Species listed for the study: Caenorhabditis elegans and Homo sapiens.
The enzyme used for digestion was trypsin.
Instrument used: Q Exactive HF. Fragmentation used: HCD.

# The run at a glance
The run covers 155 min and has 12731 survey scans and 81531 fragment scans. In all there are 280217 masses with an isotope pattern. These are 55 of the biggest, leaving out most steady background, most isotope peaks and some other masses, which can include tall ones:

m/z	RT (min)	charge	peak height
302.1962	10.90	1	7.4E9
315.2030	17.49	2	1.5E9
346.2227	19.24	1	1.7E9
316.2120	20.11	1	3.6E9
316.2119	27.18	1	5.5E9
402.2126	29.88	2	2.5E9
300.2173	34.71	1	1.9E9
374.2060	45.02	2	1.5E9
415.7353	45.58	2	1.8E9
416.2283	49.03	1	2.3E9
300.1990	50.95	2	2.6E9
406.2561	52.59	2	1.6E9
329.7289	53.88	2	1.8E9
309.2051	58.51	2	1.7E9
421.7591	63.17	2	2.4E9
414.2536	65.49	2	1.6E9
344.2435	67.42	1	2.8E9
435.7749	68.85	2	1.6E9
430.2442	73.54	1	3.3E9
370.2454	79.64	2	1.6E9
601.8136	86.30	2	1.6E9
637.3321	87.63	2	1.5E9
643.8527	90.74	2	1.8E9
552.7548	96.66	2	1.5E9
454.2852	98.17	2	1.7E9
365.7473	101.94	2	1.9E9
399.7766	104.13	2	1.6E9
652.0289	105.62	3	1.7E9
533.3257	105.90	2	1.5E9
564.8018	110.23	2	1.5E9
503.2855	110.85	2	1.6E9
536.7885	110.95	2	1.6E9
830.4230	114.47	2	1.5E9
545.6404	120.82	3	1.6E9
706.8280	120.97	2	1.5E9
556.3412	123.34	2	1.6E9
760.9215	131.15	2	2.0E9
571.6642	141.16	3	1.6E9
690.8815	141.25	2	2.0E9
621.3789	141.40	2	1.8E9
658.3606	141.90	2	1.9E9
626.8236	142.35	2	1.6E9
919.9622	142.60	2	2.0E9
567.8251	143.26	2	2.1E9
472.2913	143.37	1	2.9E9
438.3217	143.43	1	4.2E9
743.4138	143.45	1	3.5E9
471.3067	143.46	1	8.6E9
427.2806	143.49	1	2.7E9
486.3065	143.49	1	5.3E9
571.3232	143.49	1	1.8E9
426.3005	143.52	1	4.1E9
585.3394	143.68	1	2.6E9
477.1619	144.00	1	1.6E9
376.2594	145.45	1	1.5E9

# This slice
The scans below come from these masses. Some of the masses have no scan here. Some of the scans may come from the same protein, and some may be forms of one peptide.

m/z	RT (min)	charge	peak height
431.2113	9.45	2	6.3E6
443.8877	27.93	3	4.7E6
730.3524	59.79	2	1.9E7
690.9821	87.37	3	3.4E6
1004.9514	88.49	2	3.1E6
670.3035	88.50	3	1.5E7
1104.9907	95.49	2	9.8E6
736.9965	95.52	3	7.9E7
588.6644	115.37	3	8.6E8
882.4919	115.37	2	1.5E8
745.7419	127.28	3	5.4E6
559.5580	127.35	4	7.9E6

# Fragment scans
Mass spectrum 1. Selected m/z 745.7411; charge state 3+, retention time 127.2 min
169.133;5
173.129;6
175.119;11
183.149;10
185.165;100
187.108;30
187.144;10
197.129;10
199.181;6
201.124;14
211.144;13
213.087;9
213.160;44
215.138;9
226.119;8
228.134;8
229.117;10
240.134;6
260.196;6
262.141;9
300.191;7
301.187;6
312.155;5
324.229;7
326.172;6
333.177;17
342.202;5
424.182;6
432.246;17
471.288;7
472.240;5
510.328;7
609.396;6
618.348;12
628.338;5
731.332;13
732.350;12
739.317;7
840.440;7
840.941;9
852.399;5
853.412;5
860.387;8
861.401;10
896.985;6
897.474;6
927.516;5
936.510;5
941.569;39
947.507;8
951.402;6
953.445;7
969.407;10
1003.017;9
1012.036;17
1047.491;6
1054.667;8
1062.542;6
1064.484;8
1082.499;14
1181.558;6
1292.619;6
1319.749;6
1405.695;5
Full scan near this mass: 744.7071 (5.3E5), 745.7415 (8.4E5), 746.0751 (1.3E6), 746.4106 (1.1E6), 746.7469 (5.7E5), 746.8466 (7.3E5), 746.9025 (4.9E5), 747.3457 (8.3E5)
Ions assigned:
| m/z | ion |
|---|---|
| 262.141 | y2 |
| 333.177 | y3 |
| 432.246 | y4 |
| 618.348 | y5 |
| 941.569 | y8 |
| 471.288 | y8++ |
| 1054.667 | y9 |
| 1319.749 | y11 |
| 840.440 | y14++ |
| 896.985 | y15++ |
| 947.507 | y16++ |
| 1012.036 | y17++ |
| 213.160 | b2 |
| 342.202 | b3 |
| 1181.558 | b10 |
| 1003.017 | y17-H2O++ |
| 185.165 | a2 |
| 183.149 | internal IP-CO |
| 187.144 | internal TL-CO |
| 197.129 | internal TL-H2O |
| 201.124 | internal VE-CO |
| 211.144 | internal IP |
| 215.138 | internal TL |
| 229.117 | internal VE |
| 300.191 | internal IK(cm) |
| 324.229 | internal IPL |
| 472.240 | internal K(cm)VAD |
| 510.328 | internal PLIK(cm) |
| 609.396 | internal PLIK(cm)V |
| 840.941 | y14++ isotope |
Candidates:
#1 LVETLC(cam)AEHQIPLIK(cm)VADK (75%)
From: Small ribosomal subunit protein eS12 (rps-12, P49196), if the peptide is right

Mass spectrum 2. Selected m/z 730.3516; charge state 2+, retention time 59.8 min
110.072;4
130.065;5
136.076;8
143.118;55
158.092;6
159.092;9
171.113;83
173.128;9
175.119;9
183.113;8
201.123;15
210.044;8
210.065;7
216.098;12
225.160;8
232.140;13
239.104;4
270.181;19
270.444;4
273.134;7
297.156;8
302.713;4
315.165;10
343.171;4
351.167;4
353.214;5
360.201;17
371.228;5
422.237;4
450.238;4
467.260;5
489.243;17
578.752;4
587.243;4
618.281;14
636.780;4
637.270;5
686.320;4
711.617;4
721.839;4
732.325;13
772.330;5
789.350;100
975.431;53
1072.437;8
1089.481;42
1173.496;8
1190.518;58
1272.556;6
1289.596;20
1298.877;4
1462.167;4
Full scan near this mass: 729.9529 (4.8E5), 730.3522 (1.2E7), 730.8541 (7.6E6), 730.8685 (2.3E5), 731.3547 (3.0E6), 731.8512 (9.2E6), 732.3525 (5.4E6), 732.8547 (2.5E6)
Ions assigned:
| m/z | ion |
|---|---|
| 175.119 | y1 |
| 232.140 | y2 |
| 360.201 | y3 |
| 489.243 | y4 |
| 618.281 | y5 |
| 732.325 | y6 |
| 789.350 | y7 |
| 975.431 | y8 |
| 1089.481 | y9 |
| 1190.518 | y10 |
| 1289.596 | y11 |
| 171.113 | b2 |
| 270.181 | b3 |
| 371.228 | b4 |
| 158.092 | y1-NH3 |
| 343.171 | y3-NH3 |
| 772.330 | y7-NH3 |
| 1072.437 | y9-NH3 |
| 1173.496 | y10-NH3 |
| 587.243 | y10-NH3++ |
| 1272.556 | y11-NH3 |
| 636.780 | y11-NH3++ |
| 686.320 | y12-NH3++ |
| 353.214 | b4-H2O |
| 467.260 | b5-H2O |
| 143.118 | a2 |
| 721.839 | precursor-NH3++ |
| 173.128 | internal VT-CO |
| 183.113 | internal VT-H2O |
| 201.123 | internal VT |
| 216.098 | internal TN |
| 297.156 | internal VTN-H2O |
| 315.165 | internal VTN |
| 159.092 | immonium W |
Candidates:
#1 AVVTNWGNEEQGR (99%)
From: Small ribosomal subunit protein eS12 (rps-12, P49196)

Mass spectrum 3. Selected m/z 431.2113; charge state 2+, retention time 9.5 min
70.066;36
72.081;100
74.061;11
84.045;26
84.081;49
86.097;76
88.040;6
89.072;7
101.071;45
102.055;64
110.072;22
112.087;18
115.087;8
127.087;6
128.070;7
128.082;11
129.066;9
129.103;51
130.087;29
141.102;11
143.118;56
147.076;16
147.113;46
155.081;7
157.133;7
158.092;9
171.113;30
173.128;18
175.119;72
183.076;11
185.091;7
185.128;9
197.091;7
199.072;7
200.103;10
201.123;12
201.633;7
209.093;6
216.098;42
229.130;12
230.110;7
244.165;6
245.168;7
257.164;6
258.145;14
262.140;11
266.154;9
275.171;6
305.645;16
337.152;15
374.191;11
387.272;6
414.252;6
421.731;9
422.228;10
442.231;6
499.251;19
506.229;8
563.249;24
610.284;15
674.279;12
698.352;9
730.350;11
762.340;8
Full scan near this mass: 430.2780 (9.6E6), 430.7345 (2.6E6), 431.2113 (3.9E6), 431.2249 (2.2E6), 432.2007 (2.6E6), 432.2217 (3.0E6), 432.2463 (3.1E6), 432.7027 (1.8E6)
Ions assigned:
| m/z | ion |
|---|---|
| 147.113 | y1 |
| 262.140 | y2 |
| 506.229 | y4 |
| 563.249 | y5 |
| 762.340 | y7 |
| 171.113 | b2 |
| 129.103 | y1-H2O |
| 130.087 | y1-NH3 |
| 442.231 | y4-CH4SO |
| 499.251 | y5-CH4SO |
| 674.279 | y6-NH3 |
| 337.152 | y6-H2O++ |
| 143.118 | a2 |
| 70.066 | immonium P |
| 72.081 | immonium V |
| 84.045 | immonium Q-NH3 |
| 84.081 | immonium K-NH3 |
| 88.040 | immonium D |
| 101.071 | immonium Q |
Candidates:
#1 VAQGPM(ox)DK (85%)
#2 VAQGP(ox)MDK (10%)
The doubt is over which residue is modified.
From: Small ribosomal subunit protein eS12 (rps-12, P49196)

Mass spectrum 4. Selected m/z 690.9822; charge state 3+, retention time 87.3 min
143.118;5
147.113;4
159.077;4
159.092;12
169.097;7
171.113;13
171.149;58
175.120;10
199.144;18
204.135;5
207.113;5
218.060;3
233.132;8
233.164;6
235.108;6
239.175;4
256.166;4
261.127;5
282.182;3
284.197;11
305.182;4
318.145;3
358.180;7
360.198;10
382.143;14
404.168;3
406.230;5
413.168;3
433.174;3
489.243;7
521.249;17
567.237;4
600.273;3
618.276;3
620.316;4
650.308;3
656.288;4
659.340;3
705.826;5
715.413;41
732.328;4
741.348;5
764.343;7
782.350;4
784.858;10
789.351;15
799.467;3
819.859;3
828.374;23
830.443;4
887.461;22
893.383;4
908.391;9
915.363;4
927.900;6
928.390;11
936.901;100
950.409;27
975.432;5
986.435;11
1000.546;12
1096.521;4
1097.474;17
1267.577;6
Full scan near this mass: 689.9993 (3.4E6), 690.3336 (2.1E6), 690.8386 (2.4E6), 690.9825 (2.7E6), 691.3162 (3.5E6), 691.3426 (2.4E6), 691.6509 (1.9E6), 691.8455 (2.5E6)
Ions assigned: no assignments
Candidates: unassigned

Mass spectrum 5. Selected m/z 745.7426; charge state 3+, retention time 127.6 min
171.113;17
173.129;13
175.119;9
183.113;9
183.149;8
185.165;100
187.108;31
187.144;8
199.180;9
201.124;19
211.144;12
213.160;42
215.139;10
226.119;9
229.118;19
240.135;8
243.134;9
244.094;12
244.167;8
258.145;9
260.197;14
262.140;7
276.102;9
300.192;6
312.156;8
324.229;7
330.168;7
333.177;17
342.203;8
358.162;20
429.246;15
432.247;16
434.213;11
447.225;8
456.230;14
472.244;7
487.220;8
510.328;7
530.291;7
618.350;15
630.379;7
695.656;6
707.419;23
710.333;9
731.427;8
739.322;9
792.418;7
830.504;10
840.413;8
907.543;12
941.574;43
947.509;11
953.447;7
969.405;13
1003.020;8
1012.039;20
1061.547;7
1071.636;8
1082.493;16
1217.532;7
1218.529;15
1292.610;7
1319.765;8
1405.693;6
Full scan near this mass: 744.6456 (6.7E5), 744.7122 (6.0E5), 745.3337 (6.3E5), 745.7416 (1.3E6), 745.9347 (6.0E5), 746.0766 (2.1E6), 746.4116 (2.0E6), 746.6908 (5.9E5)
Ions assigned:
| m/z | ion |
|---|---|
| 262.140 | y2 |
| 333.177 | y3 |
| 432.247 | y4 |
| 618.350 | y5 |
| 731.427 | y6 |
| 941.574 | y8 |
| 1319.765 | y11 |
| 947.509 | y16++ |
| 1012.039 | y17++ |
| 1061.547 | y18++ |
| 213.160 | b2 |
| 342.203 | b3 |
| 1003.020 | y17-H2O++ |
| 185.165 | a2 |
| 312.156 | internal VET-H2O |
| 324.229 | internal IPL |
| 330.168 | internal VET |
| 472.244 | internal K(cm)VAD |
| 510.328 | internal PLIK(cm) |
Candidates:
#1 LVETLC(cam)AEHQIPLIK(cm)VADK (75%)
From: Small ribosomal subunit protein eS12 (rps-12, P49196), if the peptide is right

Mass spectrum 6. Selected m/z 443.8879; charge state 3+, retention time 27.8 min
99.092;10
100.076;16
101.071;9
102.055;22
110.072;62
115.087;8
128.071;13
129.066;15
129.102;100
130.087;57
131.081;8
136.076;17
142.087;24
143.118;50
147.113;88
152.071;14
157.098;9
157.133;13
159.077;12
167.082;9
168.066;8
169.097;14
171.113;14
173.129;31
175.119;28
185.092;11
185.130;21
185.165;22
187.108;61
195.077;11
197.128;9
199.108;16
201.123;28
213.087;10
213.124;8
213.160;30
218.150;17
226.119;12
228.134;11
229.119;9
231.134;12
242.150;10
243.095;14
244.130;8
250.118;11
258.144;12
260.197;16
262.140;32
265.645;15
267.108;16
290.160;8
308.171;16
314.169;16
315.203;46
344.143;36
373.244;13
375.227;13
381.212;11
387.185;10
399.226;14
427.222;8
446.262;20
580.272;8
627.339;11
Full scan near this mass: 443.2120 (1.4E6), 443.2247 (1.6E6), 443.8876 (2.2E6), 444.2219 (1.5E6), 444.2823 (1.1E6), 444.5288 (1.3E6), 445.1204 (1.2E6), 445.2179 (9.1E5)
Ions assigned:
| m/z | ion |
|---|---|
| 147.113 | y1 |
| 262.140 | y2 |
| 375.227 | y3 |
| 446.262 | y4 |
| 580.272 | y9++ |
| 387.185 | y9+++ |
| 171.113 | b2 |
| 308.171 | b3 |
| 129.102 | y1-H2O |
| 130.087 | y1-NH3 |
| 244.130 | y2-H2O |
| 290.160 | b3-H2O |
| 143.118 | a2 |
| 102.055 | immonium E |
| 110.072 | immonium H |
Candidates:
#1 GLHETC(cam)K(cm)ALDK (70%)
From: Small ribosomal subunit protein eS12 (rps-12, P49196), if the peptide is right

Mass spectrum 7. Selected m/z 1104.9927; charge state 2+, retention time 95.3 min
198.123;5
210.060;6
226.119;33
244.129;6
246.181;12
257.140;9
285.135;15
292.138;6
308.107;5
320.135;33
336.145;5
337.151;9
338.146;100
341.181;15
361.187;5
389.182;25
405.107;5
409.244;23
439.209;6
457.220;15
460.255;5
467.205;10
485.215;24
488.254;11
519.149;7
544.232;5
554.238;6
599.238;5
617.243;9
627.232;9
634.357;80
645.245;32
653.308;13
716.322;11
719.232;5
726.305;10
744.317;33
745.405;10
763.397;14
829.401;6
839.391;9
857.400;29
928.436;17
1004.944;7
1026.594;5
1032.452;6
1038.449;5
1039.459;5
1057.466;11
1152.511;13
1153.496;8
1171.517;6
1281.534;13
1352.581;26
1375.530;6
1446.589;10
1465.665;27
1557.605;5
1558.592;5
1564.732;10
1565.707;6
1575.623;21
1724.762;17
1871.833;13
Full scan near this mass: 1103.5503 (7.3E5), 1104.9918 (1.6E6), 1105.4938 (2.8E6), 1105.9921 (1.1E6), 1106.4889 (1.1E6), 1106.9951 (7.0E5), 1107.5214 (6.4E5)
Ions assigned:
| m/z | ion |
|---|---|
| 246.181 | y2 |
| 409.244 | y3 |
| 634.357 | y5 |
| 763.397 | y6 |
| 1038.449 | y8 |
| 1152.511 | y9 |
| 1281.534 | y10 |
| 1352.581 | y11 |
| 1465.665 | y12 |
| 1564.732 | y13 |
| 1724.762 | y14 |
| 1871.833 | y15 |
| 1004.944 | y16++ |
| 338.146 | b3 |
| 485.215 | b4 |
| 645.245 | b5 |
| 744.317 | b6 |
| 857.400 | b7 |
| 928.436 | b8 |
| 1171.517 | b10 |
| 1446.589 | b12 |
| 1575.623 | b13 |
| 320.135 | b3-H2O |
| 467.205 | b4-H2O |
| 627.232 | b5-H2O |
| 726.305 | b6-H2O |
| 839.391 | b7-H2O |
| 1039.459 | b9-H2O |
| 1557.605 | b13-H2O |
| 1558.592 | b13-NH3 |
| 457.220 | a4 |
| 716.322 | a6 |
| 829.401 | a7 |
| 198.123 | internal PQ-CO |
| 226.119 | internal PQ |
| 257.140 | internal HF-CO |
| 285.135 | internal HF |
| 308.107 | internal FC(cam) |
| 389.182 | internal PQY |
| 405.107 | internal C(cam)DE |
| 488.254 | internal PQYV |
| 519.149 | internal ENC(cam)D |
| 544.232 | internal HFC(cam)V |
Candidates:
#1 EAHFC(cam)VLAENC(cam)DEPQYVK (99%)
From: Small ribosomal subunit protein eS12 (rps-12, P49196)

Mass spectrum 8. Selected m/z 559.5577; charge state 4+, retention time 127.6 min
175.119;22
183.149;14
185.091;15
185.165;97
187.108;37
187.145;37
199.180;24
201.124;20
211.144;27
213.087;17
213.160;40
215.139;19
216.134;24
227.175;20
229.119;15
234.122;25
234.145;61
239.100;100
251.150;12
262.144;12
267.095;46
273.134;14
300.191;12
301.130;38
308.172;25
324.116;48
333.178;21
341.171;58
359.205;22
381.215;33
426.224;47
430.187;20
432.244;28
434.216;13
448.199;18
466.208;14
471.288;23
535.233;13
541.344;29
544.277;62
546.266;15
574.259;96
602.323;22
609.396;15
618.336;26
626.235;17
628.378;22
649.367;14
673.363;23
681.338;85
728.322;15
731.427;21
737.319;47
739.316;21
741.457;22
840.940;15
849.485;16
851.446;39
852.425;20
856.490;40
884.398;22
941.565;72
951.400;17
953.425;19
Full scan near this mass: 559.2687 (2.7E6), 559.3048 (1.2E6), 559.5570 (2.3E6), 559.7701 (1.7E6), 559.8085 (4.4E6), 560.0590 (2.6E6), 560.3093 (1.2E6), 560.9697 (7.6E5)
Ions assigned:
| m/z | ion |
|---|---|
| 262.144 | y2 |
| 333.178 | y3 |
| 432.244 | y4 |
| 618.336 | y5 |
| 731.427 | y6 |
| 941.565 | y8 |
| 471.288 | y8++ |
| 213.160 | b2 |
| 185.165 | a2 |
Candidates:
#1 LVETLC(cam)AEHQIPLIK(cm)VADK (40%)
From: Small ribosomal subunit protein eS12 (rps-12, P49196), if the peptide is right

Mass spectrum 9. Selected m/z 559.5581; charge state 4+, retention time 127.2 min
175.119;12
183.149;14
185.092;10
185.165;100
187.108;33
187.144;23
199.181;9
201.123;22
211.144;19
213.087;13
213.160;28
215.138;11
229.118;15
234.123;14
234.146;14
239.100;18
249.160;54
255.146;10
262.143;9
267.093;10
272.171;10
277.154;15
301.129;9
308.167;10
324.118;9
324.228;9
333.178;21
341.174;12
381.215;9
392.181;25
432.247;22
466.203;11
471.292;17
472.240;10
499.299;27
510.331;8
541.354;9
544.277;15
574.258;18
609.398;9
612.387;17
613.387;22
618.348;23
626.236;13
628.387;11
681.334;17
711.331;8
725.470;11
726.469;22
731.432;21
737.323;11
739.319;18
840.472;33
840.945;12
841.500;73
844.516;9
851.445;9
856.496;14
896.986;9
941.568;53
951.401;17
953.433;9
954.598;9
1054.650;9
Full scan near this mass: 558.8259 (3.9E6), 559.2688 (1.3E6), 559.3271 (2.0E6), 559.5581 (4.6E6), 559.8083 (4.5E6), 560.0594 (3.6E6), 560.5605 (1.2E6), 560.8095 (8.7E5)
Ions assigned:
| m/z | ion |
|---|---|
| 262.143 | y2 |
| 333.178 | y3 |
| 432.247 | y4 |
| 618.348 | y5 |
| 731.432 | y6 |
| 844.516 | y7 |
| 941.568 | y8 |
| 471.292 | y8++ |
| 1054.650 | y9 |
| 896.986 | y15++ |
| 213.160 | b2 |
| 185.165 | a2 |
| 324.228 | internal IPL |
| 466.203 | internal AEHQ |
| 472.240 | internal K(cm)VAD |
| 510.331 | internal PLIK(cm) |
| 609.398 | internal PLIK(cm)V |
Candidates:
#1 LVETLC(cam)AEHQIPLIK(cm)VADK (75%)
From: Small ribosomal subunit protein eS12 (rps-12, P49196), if the peptide is right

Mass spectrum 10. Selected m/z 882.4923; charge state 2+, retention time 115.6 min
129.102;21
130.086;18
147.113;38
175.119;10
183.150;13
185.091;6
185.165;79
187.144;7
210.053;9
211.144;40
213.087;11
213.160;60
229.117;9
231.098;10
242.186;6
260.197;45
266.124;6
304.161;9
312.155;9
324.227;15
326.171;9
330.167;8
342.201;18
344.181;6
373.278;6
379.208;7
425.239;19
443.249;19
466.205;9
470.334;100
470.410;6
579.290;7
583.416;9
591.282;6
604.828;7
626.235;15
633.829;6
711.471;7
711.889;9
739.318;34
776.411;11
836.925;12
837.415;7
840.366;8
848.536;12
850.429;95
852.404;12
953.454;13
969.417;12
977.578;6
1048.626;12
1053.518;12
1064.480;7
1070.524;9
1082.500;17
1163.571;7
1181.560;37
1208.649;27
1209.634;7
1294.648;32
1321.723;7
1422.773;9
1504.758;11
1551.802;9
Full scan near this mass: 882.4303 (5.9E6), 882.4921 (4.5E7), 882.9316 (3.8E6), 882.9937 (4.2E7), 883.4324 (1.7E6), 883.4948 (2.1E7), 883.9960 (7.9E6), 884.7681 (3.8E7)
Ions assigned:
| m/z | ion |
|---|---|
| 147.113 | y1 |
| 260.197 | y2 |
| 373.278 | y3 |
| 470.334 | y4 |
| 583.416 | y5 |
| 711.471 | y6 |
| 848.536 | y7 |
| 977.578 | y8 |
| 1048.626 | y9 |
| 1208.649 | y10 |
| 604.828 | y10++ |
| 1321.723 | y11 |
| 1422.773 | y12 |
| 711.889 | y12++ |
| 1551.802 | y13 |
| 776.411 | y13++ |
| 213.160 | b2 |
| 342.201 | b3 |
| 443.249 | b4 |
| 1053.518 | b9 |
| 1181.560 | b10 |
| 591.282 | b10++ |
| 1294.648 | b11 |
| 1504.758 | b13 |
| 129.102 | y1-H2O |
| 130.086 | y1-NH3 |
| 242.186 | y2-H2O |
| 425.239 | b4-H2O |
| 1163.571 | b10-H2O |
| 185.165 | a2 |
| 183.150 | internal IP-CO |
| 211.144 | internal IP |
| 213.087 | internal ET-H2O |
| 229.117 | internal VE |
| 231.098 | internal ET |
| 266.124 | internal HQ |
| 312.155 | internal VET-H2O |
| 324.227 | internal IPL |
| 326.171 | internal ETL-H2O |
| 330.167 | internal VET |
| 344.181 | internal ETL |
| 379.208 | internal HQI |
| 466.205 | internal AEHQ |
Candidates:
#1 LVETLC(cam)AEHQIPLIK (99%)
From: Small ribosomal subunit protein eS12 (rps-12, P49196)

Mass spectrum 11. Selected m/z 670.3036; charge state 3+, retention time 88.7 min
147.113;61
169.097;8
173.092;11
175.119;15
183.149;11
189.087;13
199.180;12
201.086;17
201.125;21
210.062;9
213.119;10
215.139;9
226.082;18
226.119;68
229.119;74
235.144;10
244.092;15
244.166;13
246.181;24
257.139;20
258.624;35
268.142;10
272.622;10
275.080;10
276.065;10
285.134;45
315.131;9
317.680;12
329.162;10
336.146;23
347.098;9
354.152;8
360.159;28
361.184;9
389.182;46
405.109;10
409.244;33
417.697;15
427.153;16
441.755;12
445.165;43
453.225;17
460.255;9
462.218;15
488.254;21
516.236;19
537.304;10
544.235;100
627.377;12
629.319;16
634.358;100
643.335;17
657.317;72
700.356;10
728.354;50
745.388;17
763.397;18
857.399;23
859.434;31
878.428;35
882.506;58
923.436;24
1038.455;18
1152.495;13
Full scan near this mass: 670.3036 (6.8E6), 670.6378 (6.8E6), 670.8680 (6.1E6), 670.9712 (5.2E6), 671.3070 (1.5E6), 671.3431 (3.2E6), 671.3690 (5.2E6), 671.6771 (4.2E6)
Compared with scan 7, the neutral mass is about 200.08 Da lighter. Shared peaks include scan 7's y2, y3, y5, y6, y8 and y9. Moved by the same mass: scan 7's b4 to 285.134 (b2 here), b5 to 445.165 (b3 here), b6 to 544.235 (b4 here), b7 to 657.317 (b5 here), b8 to 728.354 (b6 here).
Ions assigned:
| m/z | ion |
|---|---|
| 147.113 | y1 |
| 246.181 | y2 |
| 409.244 | y3 |
| 537.304 | y4 |
| 634.358 | y5 |
| 317.680 | y5++ |
| 763.397 | y6 |
| 878.428 | y7 |
| 1038.455 | y8 |
| 1152.495 | y9 |
| 285.134 | b2 |
| 445.165 | b3 |
| 544.235 | b4 |
| 272.622 | b4++ |
| 657.317 | b5 |
| 329.162 | b5++ |
| 728.354 | b6 |
| 857.399 | b7 |
| 745.388 | y6-H2O |
| 427.153 | b3-H2O |
| 257.139 | a2 |
| 516.236 | a4 |
| 629.319 | a5 |
| 700.356 | a6 |
| 173.092 | internal AE-CO |
| 201.086 | internal AE |
| 226.082 | internal EN-H2O |
| 226.119 | internal PQ |
| 244.092 | internal EN |
| 275.080 | internal NC(cam) |
| 276.065 | internal C(cam)D |
| 315.131 | internal AEN |
| 389.182 | internal PQY |
| 405.109 | internal C(cam)DE |
| 488.254 | internal PQYV |
Candidates:
#1 HFC(cam)VLAENC(cam)DEPQYVK (99%)
From: Small ribosomal subunit protein eS12 (rps-12, P49196)

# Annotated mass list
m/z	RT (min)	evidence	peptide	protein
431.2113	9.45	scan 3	VAQGPM(ox)DK (site uncertain)	rps-12
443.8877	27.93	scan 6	GLHETC(cam)K(cm)ALDK (uncertain)	rps-12, if the peptide is right
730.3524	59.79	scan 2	AVVTNWGNEEQGR	rps-12
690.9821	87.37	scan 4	unknown	-
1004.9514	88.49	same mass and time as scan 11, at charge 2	HFC(cam)VLAENC(cam)DEPQYVK	rps-12
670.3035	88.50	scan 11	HFC(cam)VLAENC(cam)DEPQYVK	rps-12
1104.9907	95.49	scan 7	EAHFC(cam)VLAENC(cam)DEPQYVK	rps-12
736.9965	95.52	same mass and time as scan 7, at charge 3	EAHFC(cam)VLAENC(cam)DEPQYVK	rps-12
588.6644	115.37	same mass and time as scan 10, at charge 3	LVETLC(cam)AEHQIPLIK	rps-12
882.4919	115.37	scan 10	LVETLC(cam)AEHQIPLIK	rps-12
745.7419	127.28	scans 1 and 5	LVETLC(cam)AEHQIPLIK(cm)VADK (uncertain)	rps-12, if the peptide is right
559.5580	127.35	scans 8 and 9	LVETLC(cam)AEHQIPLIK(cm)VADK (uncertain)	rps-12, if the peptide is right

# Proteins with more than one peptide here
- Scans 2, 3, 7, 10 and 11: 5 peptides of Small ribosomal subunit protein eS12 (rps-12, P49196). These scans cover residues 15-22, 54-86 and 117-129 of its 140 residues. Scans 1, 5, 6, 8 and 9 may belong here too.